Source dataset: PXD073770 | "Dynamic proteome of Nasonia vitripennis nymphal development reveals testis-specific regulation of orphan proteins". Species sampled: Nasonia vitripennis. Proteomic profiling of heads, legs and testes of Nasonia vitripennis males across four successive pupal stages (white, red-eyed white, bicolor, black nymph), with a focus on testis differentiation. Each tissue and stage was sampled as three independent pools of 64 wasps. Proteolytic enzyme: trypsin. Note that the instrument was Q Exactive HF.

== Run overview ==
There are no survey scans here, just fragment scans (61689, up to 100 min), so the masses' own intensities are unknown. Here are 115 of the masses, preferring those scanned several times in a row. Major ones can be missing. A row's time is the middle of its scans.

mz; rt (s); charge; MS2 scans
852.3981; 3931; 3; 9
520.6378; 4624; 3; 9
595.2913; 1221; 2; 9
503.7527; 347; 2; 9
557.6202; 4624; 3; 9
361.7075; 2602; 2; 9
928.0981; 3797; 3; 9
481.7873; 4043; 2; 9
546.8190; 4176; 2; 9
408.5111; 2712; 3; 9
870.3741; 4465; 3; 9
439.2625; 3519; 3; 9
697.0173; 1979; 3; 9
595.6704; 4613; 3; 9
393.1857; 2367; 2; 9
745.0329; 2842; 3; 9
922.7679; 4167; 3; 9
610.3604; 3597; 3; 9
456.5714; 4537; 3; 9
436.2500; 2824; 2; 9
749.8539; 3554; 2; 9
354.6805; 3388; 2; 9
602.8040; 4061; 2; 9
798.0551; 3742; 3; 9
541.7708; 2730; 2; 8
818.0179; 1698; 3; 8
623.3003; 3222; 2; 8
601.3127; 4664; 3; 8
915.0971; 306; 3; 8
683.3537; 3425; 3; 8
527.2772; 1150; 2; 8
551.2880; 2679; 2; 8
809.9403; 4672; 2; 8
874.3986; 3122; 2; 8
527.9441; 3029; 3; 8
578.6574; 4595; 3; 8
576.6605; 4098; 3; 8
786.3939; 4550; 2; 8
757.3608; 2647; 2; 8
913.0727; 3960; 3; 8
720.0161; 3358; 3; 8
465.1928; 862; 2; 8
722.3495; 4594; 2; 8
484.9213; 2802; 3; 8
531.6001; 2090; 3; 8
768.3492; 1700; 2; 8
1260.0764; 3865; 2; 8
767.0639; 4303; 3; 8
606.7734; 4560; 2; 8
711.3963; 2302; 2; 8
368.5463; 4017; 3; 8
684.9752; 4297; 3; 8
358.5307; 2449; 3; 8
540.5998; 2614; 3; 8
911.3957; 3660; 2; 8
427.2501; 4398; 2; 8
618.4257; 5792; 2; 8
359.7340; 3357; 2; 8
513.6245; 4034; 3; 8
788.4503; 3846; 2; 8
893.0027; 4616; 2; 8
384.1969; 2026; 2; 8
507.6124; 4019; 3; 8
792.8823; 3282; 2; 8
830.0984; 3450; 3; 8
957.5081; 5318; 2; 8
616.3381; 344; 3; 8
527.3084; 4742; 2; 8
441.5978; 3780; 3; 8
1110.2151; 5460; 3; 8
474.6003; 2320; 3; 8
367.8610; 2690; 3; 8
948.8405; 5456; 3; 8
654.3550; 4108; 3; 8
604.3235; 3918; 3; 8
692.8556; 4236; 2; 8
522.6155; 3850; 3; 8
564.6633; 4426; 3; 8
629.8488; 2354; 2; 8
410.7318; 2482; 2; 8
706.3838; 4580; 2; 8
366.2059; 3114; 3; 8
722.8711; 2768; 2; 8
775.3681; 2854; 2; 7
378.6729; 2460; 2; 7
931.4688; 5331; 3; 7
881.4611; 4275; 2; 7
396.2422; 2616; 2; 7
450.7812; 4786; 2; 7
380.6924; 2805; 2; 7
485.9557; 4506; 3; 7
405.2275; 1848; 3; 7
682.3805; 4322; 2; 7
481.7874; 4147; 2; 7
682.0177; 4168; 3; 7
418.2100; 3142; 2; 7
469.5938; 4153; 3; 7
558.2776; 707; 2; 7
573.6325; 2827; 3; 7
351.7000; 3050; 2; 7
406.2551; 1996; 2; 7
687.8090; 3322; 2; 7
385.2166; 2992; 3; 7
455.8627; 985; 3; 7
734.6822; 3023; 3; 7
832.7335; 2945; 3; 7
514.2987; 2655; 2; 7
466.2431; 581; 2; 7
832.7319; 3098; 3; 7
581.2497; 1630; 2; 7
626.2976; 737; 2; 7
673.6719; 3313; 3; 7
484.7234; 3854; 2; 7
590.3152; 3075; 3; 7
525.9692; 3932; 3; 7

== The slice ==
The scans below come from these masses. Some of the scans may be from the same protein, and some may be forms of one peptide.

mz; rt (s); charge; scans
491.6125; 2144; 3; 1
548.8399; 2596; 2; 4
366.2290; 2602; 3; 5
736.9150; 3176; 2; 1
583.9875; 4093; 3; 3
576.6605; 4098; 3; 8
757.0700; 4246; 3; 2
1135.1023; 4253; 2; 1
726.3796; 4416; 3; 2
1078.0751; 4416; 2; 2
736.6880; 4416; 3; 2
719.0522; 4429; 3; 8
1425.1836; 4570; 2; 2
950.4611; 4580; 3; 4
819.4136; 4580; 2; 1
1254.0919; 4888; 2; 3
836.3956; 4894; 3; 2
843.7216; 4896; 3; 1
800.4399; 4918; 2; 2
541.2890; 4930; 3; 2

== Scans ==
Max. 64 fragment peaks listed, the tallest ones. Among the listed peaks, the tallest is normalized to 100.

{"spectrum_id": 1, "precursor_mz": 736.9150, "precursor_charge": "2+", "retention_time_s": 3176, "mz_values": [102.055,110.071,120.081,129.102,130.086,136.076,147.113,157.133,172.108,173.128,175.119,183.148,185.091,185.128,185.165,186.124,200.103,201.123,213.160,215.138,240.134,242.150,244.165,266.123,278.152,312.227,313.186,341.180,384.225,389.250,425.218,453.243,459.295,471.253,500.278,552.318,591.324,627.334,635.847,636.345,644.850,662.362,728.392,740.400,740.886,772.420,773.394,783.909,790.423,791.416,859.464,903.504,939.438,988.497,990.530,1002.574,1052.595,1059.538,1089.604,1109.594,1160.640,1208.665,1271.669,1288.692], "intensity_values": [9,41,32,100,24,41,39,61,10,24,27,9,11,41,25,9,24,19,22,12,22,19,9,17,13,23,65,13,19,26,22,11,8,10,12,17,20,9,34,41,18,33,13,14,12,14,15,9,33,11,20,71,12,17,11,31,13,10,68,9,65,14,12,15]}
Peak assignments:
129.102 y1-H2O
130.086 y1-NH3
147.113 y1
157.133 a2
172.108 internal-QA-CO
185.128 b2
185.165 internal-VL-CO
186.124 internal-GK
200.103 internal-QA
213.160 internal-VL
242.150 internal-LQ
313.186 b3
384.225 b4
389.250 y4
453.243 b5-H2O
471.253 b5
552.318 b6-H2O
591.324 y5
635.847 y12-H2O++
636.345 y12-NH3++
644.850 y12++
662.362 y6
773.394 y7-NH3
790.423 y7
903.504 y8
1002.574 y9
1089.604 y10
1160.640 y11
1271.669 y12-NH3
1288.692 y12
Candidate sequences:
1) ALQASVLQAW(ox)GGKK [90%]

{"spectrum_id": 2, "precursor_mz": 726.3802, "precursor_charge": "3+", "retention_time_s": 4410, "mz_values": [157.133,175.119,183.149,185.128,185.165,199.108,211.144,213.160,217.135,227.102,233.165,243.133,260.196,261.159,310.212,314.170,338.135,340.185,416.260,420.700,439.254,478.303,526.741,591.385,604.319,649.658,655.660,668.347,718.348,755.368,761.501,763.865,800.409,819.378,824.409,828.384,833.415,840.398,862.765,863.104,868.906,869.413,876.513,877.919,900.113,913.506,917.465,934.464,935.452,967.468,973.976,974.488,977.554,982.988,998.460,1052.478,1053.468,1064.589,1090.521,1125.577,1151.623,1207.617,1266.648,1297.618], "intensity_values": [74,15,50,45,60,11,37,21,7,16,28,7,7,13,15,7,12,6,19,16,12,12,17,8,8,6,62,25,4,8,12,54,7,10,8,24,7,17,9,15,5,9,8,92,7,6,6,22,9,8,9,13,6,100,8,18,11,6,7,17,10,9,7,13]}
Peak assignments:
175.119 y1
183.149 internal-PI-CO
185.165 a2
199.108 internal-EP-CO
211.144 internal-PI
213.160 b2
227.102 internal-EP
310.212 b3
416.260 y3
420.700 y7++
439.254 internal-PIVE
526.741 y9++
655.660 y17+++
668.347 y5
763.865 y13++
819.378 y14-H2O++
828.384 y14++
840.398 y7
868.906 y15-H2O++
869.413 y15-NH3++
877.919 y15++
934.464 y16++
973.976 y17-H2O++
982.988 y17++
1052.478 y9
Candidate sequences:
1) IVPIVEPEILPDGDHDLQR, carrying a sodium ion in place of a proton (+21.982 Da) at an undetermined site [90%]

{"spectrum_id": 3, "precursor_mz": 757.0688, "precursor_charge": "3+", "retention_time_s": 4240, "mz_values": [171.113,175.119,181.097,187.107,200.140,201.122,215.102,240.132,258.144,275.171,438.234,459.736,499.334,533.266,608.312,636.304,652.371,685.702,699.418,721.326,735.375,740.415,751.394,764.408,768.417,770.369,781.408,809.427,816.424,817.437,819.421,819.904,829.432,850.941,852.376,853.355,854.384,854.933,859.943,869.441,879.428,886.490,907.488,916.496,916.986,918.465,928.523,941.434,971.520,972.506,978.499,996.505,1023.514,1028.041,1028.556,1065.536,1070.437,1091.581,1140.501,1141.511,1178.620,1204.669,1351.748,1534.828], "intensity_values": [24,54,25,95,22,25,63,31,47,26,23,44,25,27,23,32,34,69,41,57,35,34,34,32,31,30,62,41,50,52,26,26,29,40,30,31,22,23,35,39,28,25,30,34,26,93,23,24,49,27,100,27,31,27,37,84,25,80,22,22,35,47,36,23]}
Peak assignments:
171.113 internal-IG
187.107 a2
215.102 b2
258.144 y2-NH3
275.171 y2
438.234 y3
459.736 y7++
533.266 y8++
608.312 a6
636.304 b6
652.371 y5
685.702 y18+++
735.375 b7
751.394 precursor-NH3+++
781.408 y6
809.427 b15++
817.437 y14++
850.941 b16-H2O++
859.943 b16++
879.428 b9
907.488 b17-H2O++
916.496 b17++
918.465 y7
971.520 y17++
978.499 b10
1028.041 y18++
1065.536 y8
1091.581 b11
1178.620 y9
1204.669 b12
1351.748 b13
1534.828 y13
Candidate sequences:
1) DVIGNHVSGVILFHETLYQK [99%]

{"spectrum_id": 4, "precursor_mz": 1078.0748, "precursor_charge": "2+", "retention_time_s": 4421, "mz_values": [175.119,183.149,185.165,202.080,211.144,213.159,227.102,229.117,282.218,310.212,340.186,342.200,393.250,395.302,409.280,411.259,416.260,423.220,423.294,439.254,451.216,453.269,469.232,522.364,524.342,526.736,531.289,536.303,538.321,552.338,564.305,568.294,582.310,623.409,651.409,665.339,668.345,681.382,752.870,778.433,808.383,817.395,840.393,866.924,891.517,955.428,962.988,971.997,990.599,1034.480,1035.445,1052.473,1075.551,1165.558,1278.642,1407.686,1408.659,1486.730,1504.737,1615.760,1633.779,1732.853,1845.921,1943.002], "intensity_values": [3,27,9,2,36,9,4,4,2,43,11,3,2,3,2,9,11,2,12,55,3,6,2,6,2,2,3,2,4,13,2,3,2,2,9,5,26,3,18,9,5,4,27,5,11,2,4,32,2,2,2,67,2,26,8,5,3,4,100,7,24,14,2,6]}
Against scan 2, the neutral mass is about 21.98 Da lighter. The peaks in common include that scan's b2, b3, y1, y3, y5, y7, y9 and y9++. Moved by the same mass, divided by the ion's charge: scan 2's y13++ to 752.870, y14++ to 817.395, y15++ to 866.924, y17++ to 971.997.
Peak assignments:
175.119 y1
183.149 internal-PI-CO
185.165 a2
211.144 internal-PI
213.159 b2
227.102 internal-EP
229.117 internal-VE
282.218 a3
310.212 b3
340.186 internal-PEI
342.200 internal-IVE
395.302 a4
409.280 internal-VPIV
416.260 y3
423.294 b4
439.254 internal-PIVE
453.269 internal-PEIL
522.364 b5
526.736 y9++
531.289 y4
536.303 internal-PIVEP
623.409 a6
651.409 b6
668.345 y5
752.870 y13++
808.383 y14-H2O++
817.395 y14++
840.393 y7
866.924 y15++
955.428 y8
962.988 y17-H2O++
971.997 y17++
1035.445 y9-NH3
1052.473 y9
1165.558 y10
1278.642 y11
1407.686 y12
1486.730 y13-H2O
1504.737 y13
1615.760 y14-H2O
1633.779 y14
1732.853 y15
1845.921 y16
1943.002 y17
Candidate sequences:
1) IVPIVEPEILPDGDHDLQR [99%]

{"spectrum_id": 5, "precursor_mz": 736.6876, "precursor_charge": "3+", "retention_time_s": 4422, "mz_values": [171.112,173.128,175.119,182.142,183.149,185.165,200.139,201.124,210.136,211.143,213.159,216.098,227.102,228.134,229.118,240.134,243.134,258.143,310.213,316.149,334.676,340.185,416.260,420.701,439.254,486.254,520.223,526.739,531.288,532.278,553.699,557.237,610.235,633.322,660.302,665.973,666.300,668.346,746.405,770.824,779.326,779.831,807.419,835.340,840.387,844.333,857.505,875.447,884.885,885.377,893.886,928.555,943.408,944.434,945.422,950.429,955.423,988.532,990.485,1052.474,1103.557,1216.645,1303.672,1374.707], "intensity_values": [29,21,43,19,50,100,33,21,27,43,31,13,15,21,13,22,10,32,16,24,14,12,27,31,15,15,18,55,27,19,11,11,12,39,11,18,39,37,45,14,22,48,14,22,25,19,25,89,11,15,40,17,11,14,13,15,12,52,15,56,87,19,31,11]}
Compared with scan 4, the neutral mass is about 52.91 Da heavier. Shared peaks include scan 4's y1, y3, y4, y5, y7, y8, y9 and y9++. Moved by the same mass, divided by the ion's charge: scan 4's y13++ to 779.326.
Peak assignments:
175.119 y1
185.165 a2
213.159 b2
310.213 b3
334.676 y5++
416.260 y3
420.701 y7++
439.254 internal-PIVE
526.739 y9++
531.288 y4
665.973 y17+++
668.346 y5
779.326 y13++
835.340 y14-NH3++
840.387 y7
944.434 b17-H2O++
955.423 y8
1052.474 y9
Candidate sequences:
1) IVPIVEPEILPDGDHDLQR, carrying an iron(III) ion in place of three protons (+52.911 Da) at an undetermined site [90%]

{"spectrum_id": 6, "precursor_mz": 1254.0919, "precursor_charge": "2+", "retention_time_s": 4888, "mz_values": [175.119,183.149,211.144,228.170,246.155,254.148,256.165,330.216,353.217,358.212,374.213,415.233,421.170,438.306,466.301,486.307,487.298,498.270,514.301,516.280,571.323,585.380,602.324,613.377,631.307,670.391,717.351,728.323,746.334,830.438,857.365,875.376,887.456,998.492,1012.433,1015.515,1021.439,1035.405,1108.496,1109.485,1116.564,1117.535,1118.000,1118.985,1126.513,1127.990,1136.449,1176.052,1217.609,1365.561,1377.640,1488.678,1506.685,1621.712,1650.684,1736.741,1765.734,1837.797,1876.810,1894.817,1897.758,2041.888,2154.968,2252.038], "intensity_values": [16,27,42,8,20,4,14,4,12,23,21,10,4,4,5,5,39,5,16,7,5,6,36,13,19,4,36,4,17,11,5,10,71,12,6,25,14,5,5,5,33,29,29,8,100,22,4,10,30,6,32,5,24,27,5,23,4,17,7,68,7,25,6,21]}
Peak assignments:
175.119 y1
183.149 internal-PL-CO
211.144 internal-PL
228.170 a3
246.155 y2
256.165 b3
353.217 b4
358.212 internal-PLF
374.213 y3
415.233 internal-PLFG
421.170 internal-FGTD
438.306 a5
466.301 b5
487.298 y4
516.280 internal-PLFGT
602.324 y5
631.307 internal-PLFGTD
670.391 b7
717.351 y6
830.438 y7
887.456 y8
998.492 y9-NH3
1012.433 y18-H2O++
1015.515 y9
1021.439 y18++
1116.564 y10
1118.000 y20-NH3++
1126.513 y20++
1176.052 y21++
1217.609 y11
1377.640 y12
1488.678 y13-H2O
1506.685 y13
1621.712 y14
1736.741 y15
1837.797 y16
1876.810 y17-H2O
1894.817 y17
2041.888 y18
2154.968 y19
Candidate sequences:
1) GVVPLFGTDDEC(cam)TTQGLDDLQAR [99%]

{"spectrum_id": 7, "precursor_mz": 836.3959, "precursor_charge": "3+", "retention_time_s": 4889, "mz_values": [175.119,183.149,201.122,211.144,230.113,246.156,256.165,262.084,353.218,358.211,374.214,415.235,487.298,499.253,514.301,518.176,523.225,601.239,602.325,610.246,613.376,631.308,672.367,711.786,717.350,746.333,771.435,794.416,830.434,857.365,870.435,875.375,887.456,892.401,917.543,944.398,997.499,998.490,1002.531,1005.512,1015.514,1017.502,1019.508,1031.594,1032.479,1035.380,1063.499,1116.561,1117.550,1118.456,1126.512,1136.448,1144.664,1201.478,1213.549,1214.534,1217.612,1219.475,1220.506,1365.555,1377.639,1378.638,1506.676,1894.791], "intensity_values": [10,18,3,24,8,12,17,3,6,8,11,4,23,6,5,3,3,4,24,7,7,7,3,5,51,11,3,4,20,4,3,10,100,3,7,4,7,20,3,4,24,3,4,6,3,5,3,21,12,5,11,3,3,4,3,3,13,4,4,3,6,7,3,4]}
The same neutral mass as scan 6, in a different charge state and at about the same time. Recurring here: scan 6's y8, y9, y10, y11, y12, y13, y17 and y20++.
Peak assignments:
175.119 y1
183.149 internal-PL-CO
211.144 internal-PL
230.113 internal-TQ
246.156 y2
256.165 b3
262.084 internal-C(cam)T
353.218 b4
358.211 internal-PLF
374.214 y3
415.235 internal-PLFG
487.298 y4
499.253 y9-H2O++
602.325 y5
613.376 b6
631.308 internal-PLFGTD
717.350 y6
771.435 b8
830.434 y7
870.435 y8-NH3
887.456 y8
997.499 y9-H2O
998.490 y9-NH3
1015.514 y9
1116.561 y10
1126.512 y20++
1217.612 y11
1377.639 y12
1378.638 y12 isotope
1506.676 y13
1894.791 y17
Candidate sequences:
1) GVVPLFGTDDEC(cam)TTQGLDDLQAR [99%]

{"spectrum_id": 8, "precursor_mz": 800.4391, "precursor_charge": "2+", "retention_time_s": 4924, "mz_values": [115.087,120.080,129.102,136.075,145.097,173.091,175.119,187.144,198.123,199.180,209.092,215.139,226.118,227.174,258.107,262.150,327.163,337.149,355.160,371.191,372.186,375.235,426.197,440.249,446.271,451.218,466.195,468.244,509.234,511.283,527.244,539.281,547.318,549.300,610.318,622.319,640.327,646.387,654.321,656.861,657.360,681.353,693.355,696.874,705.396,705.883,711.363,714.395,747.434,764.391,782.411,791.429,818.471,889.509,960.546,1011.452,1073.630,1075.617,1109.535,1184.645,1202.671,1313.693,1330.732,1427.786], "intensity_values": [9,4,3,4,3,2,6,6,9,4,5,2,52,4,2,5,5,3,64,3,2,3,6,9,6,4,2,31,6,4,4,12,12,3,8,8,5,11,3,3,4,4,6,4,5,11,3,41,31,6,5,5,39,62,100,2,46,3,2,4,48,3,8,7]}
Peak assignments:
145.097 a2
173.091 b2
175.119 y1
198.123 internal-PQ-CO
226.118 internal-PQ
258.107 internal-QE
262.150 y2
327.163 internal-TPQ
337.149 internal-PQE-H2O
355.160 internal-PQE
371.191 internal-QEI
375.235 y3
446.271 y4
468.244 internal-PQEI
509.234 b5-H2O
527.244 b5
539.281 internal-PQEIA
547.318 y5
610.318 internal-PQEIAA
622.319 b6-H2O
640.327 b6
646.387 y6
656.861 y13-H2O++
657.360 y13-NH3++
693.355 b7-H2O
705.396 y14-H2O++
705.883 y14-NH3++
711.363 b7
714.395 y14++
747.434 y7
764.391 b8-H2O
791.429 precursor-H2O++
818.471 y8
889.509 y9
960.546 y10
1073.630 y11
1202.671 y12
1313.693 y13-NH3
1330.732 y13
1427.786 y14
Candidate sequences:
1) ATPQEIAAATVTALSR [99%]

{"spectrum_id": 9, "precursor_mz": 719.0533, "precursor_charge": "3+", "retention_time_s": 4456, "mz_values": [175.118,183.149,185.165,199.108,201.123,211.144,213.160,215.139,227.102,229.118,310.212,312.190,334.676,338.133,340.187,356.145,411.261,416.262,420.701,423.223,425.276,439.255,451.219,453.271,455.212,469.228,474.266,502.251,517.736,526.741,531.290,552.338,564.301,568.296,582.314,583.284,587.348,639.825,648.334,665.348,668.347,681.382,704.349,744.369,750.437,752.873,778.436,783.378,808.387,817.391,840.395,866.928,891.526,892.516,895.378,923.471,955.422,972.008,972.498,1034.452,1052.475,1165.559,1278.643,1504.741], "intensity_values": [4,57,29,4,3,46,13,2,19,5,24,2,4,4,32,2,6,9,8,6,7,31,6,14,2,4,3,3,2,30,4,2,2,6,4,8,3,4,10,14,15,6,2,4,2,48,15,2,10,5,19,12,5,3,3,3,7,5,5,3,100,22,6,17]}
The same neutral mass as scan 4, at another charge. Shared peaks include that scan's y9, y9++, y10, y11, y13, y13++, y14++ and y15++.
Peak assignments:
175.118 y1
183.149 internal-PI-CO
185.165 a2
199.108 internal-EP-CO
201.123 internal-VE-CO
211.144 internal-PI
213.160 b2
227.102 internal-EP
229.118 internal-VE
310.212 b3
334.676 y5++
338.133 internal-EPE-H2O
340.187 internal-PEI
356.145 internal-EPE
416.262 y3
420.701 y7++
439.255 internal-PIVE
453.271 internal-PEIL
455.212 internal-VEPE
469.228 internal-EPEI
517.736 y9-H2O++
526.741 y9++
531.290 y4
583.284 y10++
639.825 y11++
648.334 y17+++
665.348 internal-PIVEPE
668.347 y5
704.349 y12++
752.873 y13++
783.378 y6
808.387 y14-H2O++
817.391 y14++
840.395 y7
866.928 y15++
923.471 y16++
955.422 y8
1052.475 y9
1165.559 y10
1278.643 y11
1504.741 y13
Candidate sequences:
1) IVPIVEPEILPDGDHDLQR [99%]

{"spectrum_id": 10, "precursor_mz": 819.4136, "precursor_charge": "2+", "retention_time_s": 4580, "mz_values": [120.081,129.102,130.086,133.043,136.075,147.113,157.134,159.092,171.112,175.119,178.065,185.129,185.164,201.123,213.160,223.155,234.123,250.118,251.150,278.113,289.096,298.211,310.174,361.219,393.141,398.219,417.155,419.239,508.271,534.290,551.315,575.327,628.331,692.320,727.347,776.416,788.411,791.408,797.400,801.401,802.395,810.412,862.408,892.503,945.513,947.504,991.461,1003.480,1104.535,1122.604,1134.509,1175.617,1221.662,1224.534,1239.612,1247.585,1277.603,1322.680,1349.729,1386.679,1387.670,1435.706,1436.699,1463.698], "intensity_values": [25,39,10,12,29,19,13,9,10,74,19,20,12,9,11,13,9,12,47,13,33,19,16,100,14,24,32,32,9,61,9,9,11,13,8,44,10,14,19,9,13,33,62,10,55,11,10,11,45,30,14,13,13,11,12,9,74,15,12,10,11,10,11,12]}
Peak assignments:
129.102 y1-H2O
130.086 y1-NH3
133.043 a1
136.075 imm(Y)
147.113 y1
289.096 b2
310.174 y2
417.155 b3
534.290 y5-NH3
551.315 y5
810.412 precursor-H2O++
892.503 y8
1122.604 y10
1221.662 y11
1349.729 y12
Candidate sequences:
1) C(cam)QQVTEEVLAAVYK [99%]

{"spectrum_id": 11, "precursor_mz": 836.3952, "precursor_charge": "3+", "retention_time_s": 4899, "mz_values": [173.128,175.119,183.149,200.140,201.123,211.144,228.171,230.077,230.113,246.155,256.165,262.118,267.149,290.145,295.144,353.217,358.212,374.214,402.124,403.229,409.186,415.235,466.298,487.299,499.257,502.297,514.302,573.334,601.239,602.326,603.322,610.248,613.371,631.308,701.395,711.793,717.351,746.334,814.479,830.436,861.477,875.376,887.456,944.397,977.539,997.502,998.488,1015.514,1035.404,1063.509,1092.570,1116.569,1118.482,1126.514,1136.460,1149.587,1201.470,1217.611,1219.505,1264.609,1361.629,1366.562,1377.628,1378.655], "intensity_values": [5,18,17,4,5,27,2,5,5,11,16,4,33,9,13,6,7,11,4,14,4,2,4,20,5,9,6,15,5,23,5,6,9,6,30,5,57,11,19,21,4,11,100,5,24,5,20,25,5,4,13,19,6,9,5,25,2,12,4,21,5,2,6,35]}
The same precursor as scan 7 and at about the same time. Shared peaks include scan 7's y6, y7, y8, y9, y10, y11, y12 and y20++.
Peak assignments:
175.119 y1
183.149 internal-PL-CO
211.144 internal-PL
228.171 a3
230.113 internal-TQ
246.155 y2
256.165 b3
353.217 b4
358.212 internal-PLF
374.214 y3
415.235 internal-PLFG
466.298 b5
487.299 y4
499.257 y9-H2O++
602.326 y5
613.371 b6
631.308 internal-PLFGTD
717.351 y6
830.436 y7
887.456 y8
997.502 y9-H2O
998.488 y9-NH3
1015.514 y9
1116.569 y10
1126.514 y20++
1217.611 y11
1377.628 y12
Candidate sequences:
1) GVVPLFGTDDEC(cam)TTQGLDDLQAR [99%]

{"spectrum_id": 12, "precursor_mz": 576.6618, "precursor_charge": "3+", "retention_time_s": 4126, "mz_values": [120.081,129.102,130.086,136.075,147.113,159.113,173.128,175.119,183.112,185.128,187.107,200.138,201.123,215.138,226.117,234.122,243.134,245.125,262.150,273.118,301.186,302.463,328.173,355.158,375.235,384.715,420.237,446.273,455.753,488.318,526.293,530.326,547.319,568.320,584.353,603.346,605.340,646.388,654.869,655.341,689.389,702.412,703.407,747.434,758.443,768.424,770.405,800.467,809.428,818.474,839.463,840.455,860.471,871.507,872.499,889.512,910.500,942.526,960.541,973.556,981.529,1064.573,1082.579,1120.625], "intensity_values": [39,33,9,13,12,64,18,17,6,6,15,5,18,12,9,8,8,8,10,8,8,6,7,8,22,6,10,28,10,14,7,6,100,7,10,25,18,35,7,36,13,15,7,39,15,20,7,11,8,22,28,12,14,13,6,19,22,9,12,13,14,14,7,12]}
Compared with scan 8, the neutral mass is about 128.10 Da heavier. The peaks in common include that scan's y3, y4, y5, y6, y7, y8, y9 and y10. Shifted by that mass: scan 8's b2 to 301.186 (b3 here), b5 to 655.341 (b6 here), b6 to 768.424 (b7 here), b7 to 839.463 (b8 here).
Peak assignments:
173.128 internal-TV-CO
175.119 y1
183.112 b2-NH3
185.128 internal-IA
200.138 b2
201.123 internal-TV
215.138 internal-EI-CO
226.117 internal-PQ
243.134 internal-EI
245.125 y2-NH3
262.150 y2
301.186 b3
328.173 b6++
355.158 internal-PQE
375.235 y3
384.715 b7++
420.237 b8++
446.273 y4
455.753 b9++
526.293 b5
547.319 y5
646.388 y6
655.341 b6
747.434 y7
768.424 b7
800.467 y8-H2O
818.474 y8
839.463 b8
871.507 y9-H2O
889.512 y9
910.500 b9
942.526 y10-H2O
960.541 y10
981.529 b10
1064.573 b11-H2O
1082.579 b11
Candidate sequences:
1) KATPQEIAAATVTALSR [99%]

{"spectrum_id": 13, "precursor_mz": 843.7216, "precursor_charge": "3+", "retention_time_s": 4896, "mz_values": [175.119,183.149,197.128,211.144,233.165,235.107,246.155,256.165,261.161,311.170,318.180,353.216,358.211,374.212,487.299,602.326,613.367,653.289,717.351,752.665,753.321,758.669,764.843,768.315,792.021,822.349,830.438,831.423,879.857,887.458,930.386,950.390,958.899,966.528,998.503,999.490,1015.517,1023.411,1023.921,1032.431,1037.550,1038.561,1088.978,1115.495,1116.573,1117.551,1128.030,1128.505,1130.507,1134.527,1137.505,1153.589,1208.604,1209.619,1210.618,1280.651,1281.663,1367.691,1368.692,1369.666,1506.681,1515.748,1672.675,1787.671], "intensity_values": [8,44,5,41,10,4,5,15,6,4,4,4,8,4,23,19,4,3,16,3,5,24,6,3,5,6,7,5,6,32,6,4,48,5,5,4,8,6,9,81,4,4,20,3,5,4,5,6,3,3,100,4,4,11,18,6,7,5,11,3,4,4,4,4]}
Compared with scan 6, the neutral mass is about 21.97 Da heavier. Shared peaks include that scan's y3, y4, y5, y6, y7, y8, y9 and y10. Shifted by that mass, divided by the ion's charge: that scan's y18++ to 1032.431, y20++ to 1137.505.
Peak assignments:
175.119 y1
183.149 internal-PL-CO
197.128 internal-VP
211.144 internal-PL
233.165 internal-LF-CO
246.155 y2
256.165 b3
261.161 internal-LF
318.180 internal-LFG
353.216 b4
358.211 internal-PLF
374.212 y3
487.299 y4
602.326 y5
613.367 b6
717.351 y6
758.669 y20+++
764.843 y13++
822.349 y14++
830.438 y7
879.857 y15++
887.458 y8
930.386 y16++
950.390 y17-NH3++
958.899 y17++
998.503 y9-NH3
1015.517 y9
1023.921 y18-NH3++
1032.431 y18++
1088.978 y19++
1116.573 y10
1128.505 y20-H2O++
1137.505 y20++
Candidate sequences:
1) GVVPLFGTDDEC(cam)TTQGLDDLQAR and a sodium ion in place of a proton (+21.982 Da), position not fixed by the fragments [90%]

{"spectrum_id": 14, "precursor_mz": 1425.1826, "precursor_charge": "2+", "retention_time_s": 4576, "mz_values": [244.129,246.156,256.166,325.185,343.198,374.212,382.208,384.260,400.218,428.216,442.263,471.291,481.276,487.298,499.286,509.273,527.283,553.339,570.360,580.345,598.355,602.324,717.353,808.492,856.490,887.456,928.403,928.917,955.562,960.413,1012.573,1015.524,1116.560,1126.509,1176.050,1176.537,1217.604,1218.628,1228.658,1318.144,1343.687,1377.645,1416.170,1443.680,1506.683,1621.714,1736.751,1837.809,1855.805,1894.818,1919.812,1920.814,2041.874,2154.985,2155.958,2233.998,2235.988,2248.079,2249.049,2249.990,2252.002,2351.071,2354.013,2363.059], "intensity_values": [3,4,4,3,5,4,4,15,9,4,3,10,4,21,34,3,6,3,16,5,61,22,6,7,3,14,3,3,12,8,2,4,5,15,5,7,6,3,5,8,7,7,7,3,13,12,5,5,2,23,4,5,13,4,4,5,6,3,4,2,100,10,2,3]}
Relative to scan 6, the neutral mass is about 342.18 Da heavier. Shared peaks include that scan's y14, y15, y16, y17, y18, y19, y20++ and y21++. Moved by the same mass: that scan's b3 to 598.355 (b6 here), b5 to 808.492 (b8 here), b7 to 1012.573 (b10 here).
Peak assignments:
244.129 internal-DK
246.156 y2
256.166 internal-GVV
325.185 b3-H2O
343.198 b3
374.212 y3
382.208 b4-H2O
384.260 internal-KGVV
400.218 b4
428.216 internal-DLQA
471.291 a5
481.276 b5-H2O
487.298 y4
499.286 b5
570.360 a6
580.345 b6-H2O
598.355 b6
602.324 y5
717.353 y6
808.492 b8
887.456 y8
955.562 b9
1012.573 b10
1015.524 y9
1116.560 y10
1126.509 y20++
1176.050 y21++
1217.604 y11
1228.658 b12
1318.144 y24++
1343.687 b13
1377.645 y12
1416.170 precursor-H2O++
1506.683 y13
1621.714 y14
1736.751 y15
1837.809 y16
1894.818 y17
2041.874 y18
2154.985 y19
2233.998 y20-H2O
2252.002 y20
2351.071 y21
2363.059 b22
Candidate sequences:
1) VDKGVVPLFGTDDEC(cam)TTQGLDDLQAR [99%]

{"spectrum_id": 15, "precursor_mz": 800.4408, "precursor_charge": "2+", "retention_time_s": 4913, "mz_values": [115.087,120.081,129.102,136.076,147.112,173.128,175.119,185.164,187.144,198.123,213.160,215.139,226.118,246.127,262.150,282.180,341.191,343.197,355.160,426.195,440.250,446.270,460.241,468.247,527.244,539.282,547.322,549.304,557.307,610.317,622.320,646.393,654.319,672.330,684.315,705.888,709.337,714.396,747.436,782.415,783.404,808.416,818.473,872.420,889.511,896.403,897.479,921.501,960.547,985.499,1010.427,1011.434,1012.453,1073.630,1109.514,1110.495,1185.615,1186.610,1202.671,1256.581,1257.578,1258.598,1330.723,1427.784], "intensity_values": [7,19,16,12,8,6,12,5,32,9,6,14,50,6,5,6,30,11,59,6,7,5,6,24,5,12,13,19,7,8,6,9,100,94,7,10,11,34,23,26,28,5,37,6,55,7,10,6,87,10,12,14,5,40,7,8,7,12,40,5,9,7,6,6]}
The same precursor as scan 8 and at about the same time. Shared peaks include scan 8's y8, y9, y10, y11, y12, y13, y14 and y14++.
Peak assignments:
175.119 y1
262.150 y2
355.160 internal-PQE
446.270 y4
468.247 internal-PQEI
527.244 b5
539.282 internal-PQEIA
547.322 y5
610.317 internal-PQEIAA
622.320 b6-H2O
646.393 y6
705.888 y14-NH3++
714.396 y14++
747.436 y7
818.473 y8
889.511 y9
960.547 y10
1073.630 y11
1202.671 y12
1330.723 y13
1427.784 y14
Candidate sequences:
1) ATPQEIAAATVTALSR [99%]
Looks chimeric with: TIQFVDWC(cam)PTGFK/2 at m/z 799.89, with y1 147.112, b2 215.139, b3 343.197, y5 549.304, y6 709.337, y9 1109.514, y10 1256.581

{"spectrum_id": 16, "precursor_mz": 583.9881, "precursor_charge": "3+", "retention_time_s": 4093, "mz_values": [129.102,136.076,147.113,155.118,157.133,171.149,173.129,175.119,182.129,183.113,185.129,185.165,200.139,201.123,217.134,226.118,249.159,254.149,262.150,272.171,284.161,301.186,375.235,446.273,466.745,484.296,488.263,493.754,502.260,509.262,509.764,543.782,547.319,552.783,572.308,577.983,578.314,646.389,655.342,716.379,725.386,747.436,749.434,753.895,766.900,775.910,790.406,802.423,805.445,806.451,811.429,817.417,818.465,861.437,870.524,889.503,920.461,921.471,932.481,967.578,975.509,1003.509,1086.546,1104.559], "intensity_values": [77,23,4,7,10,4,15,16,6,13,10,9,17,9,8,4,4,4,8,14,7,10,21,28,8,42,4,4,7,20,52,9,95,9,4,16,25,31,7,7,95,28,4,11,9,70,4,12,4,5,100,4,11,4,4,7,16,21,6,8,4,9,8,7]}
Relative to scan 12, this peptide measures about 21.98 Da heavier. Recurring here: scan 12's y2, y3, y4, y5, y6, y7, y8 and y9. Moved by the same mass, divided by the ion's charge: scan 12's b7 to 790.406, b8 to 861.437, b9 to 932.481, b9++ to 466.745, b10 to 1003.509.
Peak assignments:
157.133 internal-IA-CO
173.129 internal-TV-CO
175.119 y1
182.129 b2-H2O
183.113 b2-NH3
185.129 internal-IA
200.139 b2
201.123 internal-TV
226.118 internal-PQ
262.150 y2
284.161 b3-NH3
301.186 b3
375.235 y3
446.273 y4
466.745 b9++
493.754 b10-NH3++
502.260 b10++
543.782 b11-H2O++
547.319 y5
552.783 b11++
577.983 precursor-H2O+++
578.314 precursor-NH3+++
646.389 y6
716.379 y14-H2O++
725.386 y14++
747.436 y7
766.900 y15-H2O++
775.910 y15++
790.406 b7
802.423 y16-H2O++
811.429 y16++
818.465 y8
861.437 b8
889.503 y9
932.481 b9
1003.509 b10
1086.546 b11-H2O
1104.559 b11
Candidate sequences:
1) KATPQEIAAATVTALSR and a sodium ion in place of a proton (+21.982 Da), position not fixed by the fragments [90%]

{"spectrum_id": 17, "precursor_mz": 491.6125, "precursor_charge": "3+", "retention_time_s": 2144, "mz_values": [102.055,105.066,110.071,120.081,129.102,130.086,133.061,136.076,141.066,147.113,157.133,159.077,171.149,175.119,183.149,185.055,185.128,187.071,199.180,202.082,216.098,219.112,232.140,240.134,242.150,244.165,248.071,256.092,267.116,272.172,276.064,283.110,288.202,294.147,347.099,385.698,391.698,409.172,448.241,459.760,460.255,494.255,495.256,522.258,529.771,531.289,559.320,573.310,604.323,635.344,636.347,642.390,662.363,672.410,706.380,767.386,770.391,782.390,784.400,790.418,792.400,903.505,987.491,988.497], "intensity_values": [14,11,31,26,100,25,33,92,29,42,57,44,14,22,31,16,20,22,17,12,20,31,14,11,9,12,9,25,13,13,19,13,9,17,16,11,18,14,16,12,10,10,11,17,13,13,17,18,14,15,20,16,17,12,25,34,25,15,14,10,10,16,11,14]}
Peak assignments:
129.102 y1-H2O
130.086 y1-NH3
147.113 y1
157.133 a2
185.128 b2
636.347 y12-NH3++
662.363 y6
790.418 y7
903.505 y8
Candidate sequences:
1) ALQASVLQAW(ox)GGKK [35%]
2) other [65%]

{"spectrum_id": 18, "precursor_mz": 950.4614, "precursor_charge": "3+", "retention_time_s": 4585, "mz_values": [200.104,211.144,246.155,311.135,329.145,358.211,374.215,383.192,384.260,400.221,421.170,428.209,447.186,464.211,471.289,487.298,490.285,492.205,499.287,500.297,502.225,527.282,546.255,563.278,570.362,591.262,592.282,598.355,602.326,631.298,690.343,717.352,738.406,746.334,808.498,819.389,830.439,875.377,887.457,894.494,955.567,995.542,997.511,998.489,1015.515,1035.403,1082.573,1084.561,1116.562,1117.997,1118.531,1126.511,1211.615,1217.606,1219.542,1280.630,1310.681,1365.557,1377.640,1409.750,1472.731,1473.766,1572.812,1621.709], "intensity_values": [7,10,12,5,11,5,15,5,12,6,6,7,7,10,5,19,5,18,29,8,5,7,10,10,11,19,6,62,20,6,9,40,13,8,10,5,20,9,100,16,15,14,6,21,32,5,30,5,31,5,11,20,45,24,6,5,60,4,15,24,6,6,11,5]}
Same neutral mass as scan 14, at another charge and at about the same time. The peaks in common include scan 14's y6, y8, y9, y10, y11, y12, y14 and y20++.
Peak assignments:
211.144 internal-PL
246.155 y2
358.211 internal-PLF
374.215 y3
383.192 b4-NH3
384.260 internal-KGVV
400.221 b4
421.170 internal-FGTD
471.289 a5
487.298 y4
499.287 b5
570.362 a6
598.355 b6
602.326 y5
717.352 y6
808.498 b8
830.439 y7
887.457 y8
955.567 b9
997.511 y9-H2O
998.489 y9-NH3
1015.515 y9
1116.562 y10
1117.997 y20-NH3++
1126.511 y20++
1217.606 y11
1377.640 y12
1472.731 b14
1621.709 y14
Candidate sequences:
1) VDKGVVPLFGTDDEC(cam)TTQGLDDLQAR [99%]
Looks chimeric with: AGAEYVVESTGVFTTIEK/2 at m/z 950.98, with b3 200.104, b4 329.145, y4 490.285, b5 492.205, b7 690.343, y6 738.406, b8 819.389, y8 894.494, y9 995.542, y10 1082.573, y11 1211.615, y12 1310.681, y13 1409.750, y14 1572.812

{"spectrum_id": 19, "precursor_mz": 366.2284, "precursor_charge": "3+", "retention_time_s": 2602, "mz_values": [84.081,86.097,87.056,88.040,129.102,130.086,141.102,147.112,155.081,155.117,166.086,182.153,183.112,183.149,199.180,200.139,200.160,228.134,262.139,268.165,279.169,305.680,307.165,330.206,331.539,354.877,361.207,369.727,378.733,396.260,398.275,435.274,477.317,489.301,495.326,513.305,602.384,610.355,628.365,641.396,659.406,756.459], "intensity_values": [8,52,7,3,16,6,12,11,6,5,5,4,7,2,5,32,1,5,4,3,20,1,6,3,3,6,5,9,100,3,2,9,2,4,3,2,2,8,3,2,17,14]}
Peak assignments:
84.081 imm(K-NH3)
86.097 imm(L/I)
87.056 a1
88.040 imm(D)
129.102 y1-H2O
130.086 y1-NH3
147.112 y1
155.081 internal-PG
200.139 a2
228.134 b2
262.139 y2
268.165 internal-IPG
330.206 y6++
361.207 y3
369.727 y7-H2O++
378.733 y7++
396.260 internal-PGIK
398.275 internal-GIKV
435.274 y8++
489.301 y4
495.326 internal-PGIKV
602.384 y5
610.355 internal-PGIKVD
641.396 y6-H2O
659.406 y6
756.459 y7
Candidate sequences:
1) NIIPGIKVDK [99%]

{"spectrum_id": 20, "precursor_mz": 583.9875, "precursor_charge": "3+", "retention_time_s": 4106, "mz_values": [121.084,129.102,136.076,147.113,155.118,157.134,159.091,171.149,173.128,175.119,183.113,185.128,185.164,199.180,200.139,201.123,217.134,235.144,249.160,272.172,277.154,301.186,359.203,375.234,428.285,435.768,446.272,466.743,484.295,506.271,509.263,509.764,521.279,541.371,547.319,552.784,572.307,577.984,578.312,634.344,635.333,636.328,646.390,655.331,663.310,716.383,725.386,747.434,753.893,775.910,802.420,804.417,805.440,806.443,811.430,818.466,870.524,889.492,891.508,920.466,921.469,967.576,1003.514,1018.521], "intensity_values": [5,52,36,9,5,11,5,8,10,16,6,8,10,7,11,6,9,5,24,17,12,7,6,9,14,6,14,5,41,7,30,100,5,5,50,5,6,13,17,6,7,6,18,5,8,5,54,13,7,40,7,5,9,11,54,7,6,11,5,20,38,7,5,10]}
The same precursor as scan 16 and at about the same time. Shared peaks include that scan's y4, y5, y6, y7, y8, y14++, y15++ and y16++.
Peak assignments:
175.119 y1
183.113 b2-NH3
200.139 b2
301.186 b3
375.234 y3
446.272 y4
466.743 b9++
547.319 y5
552.784 b11++
577.984 precursor-H2O+++
578.312 precursor-NH3+++
646.390 y6
716.383 y14-H2O++
725.386 y14++
747.434 y7
775.910 y15++
802.420 y16-H2O++
811.430 y16++
818.466 y8
1003.514 b10
Candidate sequences:
1) KATPQEIAAATVTALSR plus a sodium ion in place of a proton (+21.982 Da), site not determined [90%]

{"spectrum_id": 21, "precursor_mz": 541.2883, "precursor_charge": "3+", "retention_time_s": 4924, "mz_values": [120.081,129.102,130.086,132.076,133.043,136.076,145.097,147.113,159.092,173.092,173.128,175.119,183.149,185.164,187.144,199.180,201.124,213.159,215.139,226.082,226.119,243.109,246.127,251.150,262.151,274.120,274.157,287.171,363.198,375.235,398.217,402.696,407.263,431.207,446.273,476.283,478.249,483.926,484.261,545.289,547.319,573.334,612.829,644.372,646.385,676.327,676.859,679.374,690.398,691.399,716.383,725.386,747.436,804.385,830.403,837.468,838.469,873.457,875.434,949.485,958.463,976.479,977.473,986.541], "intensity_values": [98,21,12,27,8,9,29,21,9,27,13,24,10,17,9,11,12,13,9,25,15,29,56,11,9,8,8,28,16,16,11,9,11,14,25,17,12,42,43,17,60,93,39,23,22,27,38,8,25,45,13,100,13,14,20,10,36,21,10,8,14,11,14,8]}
Compared with scan 15, this peptide measures about 21.98 Da heavier. Shared peaks include scan 15's y1, y2, y4, y5, y6 and y7. Moved by the same mass, divided by the ion's charge: that scan's y14++ to 725.386.
Peak assignments:
145.097 a2
173.092 b2
175.119 y1
262.151 y2
375.235 y3
446.273 y4
483.926 y14+++
484.261 y14+++ isotope
547.319 y5
612.829 y12++
646.385 y6
676.859 y13++
716.383 y14-H2O++
725.386 y14++
747.436 y7
804.385 b8
958.463 b10-H2O
976.479 b10
Candidate sequences:
1) ATPQEIAAATVTALSR plus a sodium ion in place of a proton (+21.982 Da), site not determined [90%]

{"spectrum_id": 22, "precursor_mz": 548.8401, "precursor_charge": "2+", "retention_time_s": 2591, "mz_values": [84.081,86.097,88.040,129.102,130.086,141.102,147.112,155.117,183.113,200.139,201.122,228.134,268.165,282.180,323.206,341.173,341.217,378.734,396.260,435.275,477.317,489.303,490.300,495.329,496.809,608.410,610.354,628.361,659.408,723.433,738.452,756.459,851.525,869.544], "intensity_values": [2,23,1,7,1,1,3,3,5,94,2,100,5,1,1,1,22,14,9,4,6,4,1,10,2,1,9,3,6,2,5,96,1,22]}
The same neutral mass as scan 19, in a different charge state and at about the same time. Shared peaks include scan 19's b2, y1, y4, y6, y7, y7++ and y8++.
Peak assignments:
84.081 imm(K-NH3)
86.097 imm(L/I)
88.040 imm(D)
129.102 y1-H2O
130.086 y1-NH3
147.112 y1
200.139 a2
228.134 b2
268.165 internal-IPG
323.206 b3-H2O
341.217 b3
378.734 y7++
396.260 internal-PGIK
435.275 y8++
489.303 y4
495.329 internal-PGIKV
610.354 internal-PGIKVD
659.408 y6
738.452 y7-H2O
756.459 y7
851.525 y8-H2O
869.544 y8
Candidate sequences:
1) NIIPGIKVDK [99%]

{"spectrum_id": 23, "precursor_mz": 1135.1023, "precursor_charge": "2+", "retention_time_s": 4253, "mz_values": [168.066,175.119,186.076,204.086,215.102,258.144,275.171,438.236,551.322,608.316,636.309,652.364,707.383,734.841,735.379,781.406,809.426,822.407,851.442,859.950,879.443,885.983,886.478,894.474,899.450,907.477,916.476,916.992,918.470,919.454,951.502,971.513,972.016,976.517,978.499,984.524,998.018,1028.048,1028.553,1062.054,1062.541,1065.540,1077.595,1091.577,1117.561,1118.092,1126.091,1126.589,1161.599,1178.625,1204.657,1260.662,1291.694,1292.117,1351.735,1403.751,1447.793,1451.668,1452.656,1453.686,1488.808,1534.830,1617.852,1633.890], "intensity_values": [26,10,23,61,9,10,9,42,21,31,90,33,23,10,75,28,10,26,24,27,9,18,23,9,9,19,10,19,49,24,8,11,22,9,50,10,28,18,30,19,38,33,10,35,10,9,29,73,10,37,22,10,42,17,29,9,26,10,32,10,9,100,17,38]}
The same neutral mass as scan 3, at another charge and at about the same time. The peaks in common include that scan's y5, y6, y7, y8, y9, y13, y17++ and y18++.
Peak assignments:
215.102 b2
258.144 y2-NH3
275.171 y2
438.236 y3
551.322 y4
608.316 a6
636.309 b6
652.364 y5
707.383 a7
735.379 b7
781.406 y6
809.426 b15++
822.407 b8
851.442 b16-NH3++
859.950 b16++
879.443 b9
885.983 y15++
886.478 y15++ isotope
907.477 b17-H2O++
916.476 b17++
918.470 y7
971.513 y17++
972.016 y17++ isotope
978.499 b10
998.018 b18++
1028.048 y18++
1028.553 y18++ isotope
1062.054 b19++
1065.540 y8
1077.595 y19++
1091.577 b11
1126.091 precursor-H2O++
1126.589 precursor-NH3++
1161.599 y9-NH3
1178.625 y9
1204.657 b12
1291.694 y10
1351.735 b13
1447.793 y12
1488.808 b14
1534.830 y13
1617.852 b15
1633.890 y14
Candidate sequences:
1) DVIGNHVSGVILFHETLYQK [99%]

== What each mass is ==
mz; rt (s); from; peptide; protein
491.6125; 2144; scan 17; ALQASVLQAW(ox)GGKK (only a guess); Fructose-bisphosphate aldolase (A0A7M7Q3V4), if the peptide is right
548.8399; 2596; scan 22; NIIPGIKVDK; Fructose-bisphosphate aldolase (A0A7M7Q3V4)
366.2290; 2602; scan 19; NIIPGIKVDK; Fructose-bisphosphate aldolase (A0A7M7Q3V4)
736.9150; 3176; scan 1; ALQASVLQAW(ox)GGKK; Fructose-bisphosphate aldolase (A0A7M7Q3V4)
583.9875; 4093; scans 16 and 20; KATPQEIAAATVTALSR with a sodium ion in place of a proton (+21.982 Da); the site is not settled; Fructose-bisphosphate aldolase (A0A7M7Q3V4)
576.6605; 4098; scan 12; KATPQEIAAATVTALSR; Fructose-bisphosphate aldolase (A0A7M7Q3V4)
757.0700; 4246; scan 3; DVIGNHVSGVILFHETLYQK; Fructose-bisphosphate aldolase (A0A7M7Q3V4)
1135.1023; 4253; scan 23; DVIGNHVSGVILFHETLYQK; Fructose-bisphosphate aldolase (A0A7M7Q3V4)
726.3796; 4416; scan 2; IVPIVEPEILPDGDHDLQR plus a sodium ion in place of a proton (+21.982 Da), site not determined; Fructose-bisphosphate aldolase (A0A7M7Q3V4)
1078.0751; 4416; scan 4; IVPIVEPEILPDGDHDLQR; Fructose-bisphosphate aldolase (A0A7M7Q3V4)
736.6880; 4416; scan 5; IVPIVEPEILPDGDHDLQR and an iron(III) ion in place of three protons (+52.911 Da), position not fixed by the fragments; Fructose-bisphosphate aldolase (A0A7M7Q3V4)
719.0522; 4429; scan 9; IVPIVEPEILPDGDHDLQR; Fructose-bisphosphate aldolase (A0A7M7Q3V4)
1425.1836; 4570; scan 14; VDKGVVPLFGTDDEC(cam)TTQGLDDLQAR; Fructose-bisphosphate aldolase (A0A7M7Q3V4)
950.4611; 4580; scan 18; VDKGVVPLFGTDDEC(cam)TTQGLDDLQAR; Fructose-bisphosphate aldolase (A0A7M7Q3V4)
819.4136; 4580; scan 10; C(cam)QQVTEEVLAAVYK; Fructose-bisphosphate aldolase (A0A7M7Q3V4)
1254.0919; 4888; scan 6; GVVPLFGTDDEC(cam)TTQGLDDLQAR; Fructose-bisphosphate aldolase (A0A7M7Q3V4)
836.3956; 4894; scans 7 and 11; GVVPLFGTDDEC(cam)TTQGLDDLQAR; Fructose-bisphosphate aldolase (A0A7M7Q3V4)
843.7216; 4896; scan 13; GVVPLFGTDDEC(cam)TTQGLDDLQAR with a sodium ion in place of a proton (+21.982 Da); the site is not settled; Fructose-bisphosphate aldolase (A0A7M7Q3V4)
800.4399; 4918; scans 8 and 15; ATPQEIAAATVTALSR; Fructose-bisphosphate aldolase (A0A7M7Q3V4)
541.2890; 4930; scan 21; ATPQEIAAATVTALSR plus a sodium ion in place of a proton (+21.982 Da), site not determined; Fructose-bisphosphate aldolase (A0A7M7Q3V4)

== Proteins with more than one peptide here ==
- Scans 1, 2, 3, 4, 5, 6, 7, 8, 9, 10, 11, 12, 13, 14, 15, 16, 18, 19, 20, 21, 22 and 23: 9 peptides of Fructose-bisphosphate aldolase (100118253, A0A7M7Q3V4). These scans cover residues 70-89, 104-136, 185-217, 245-261 and 307-320 of its 366 residues. Scan 17 may belong here too.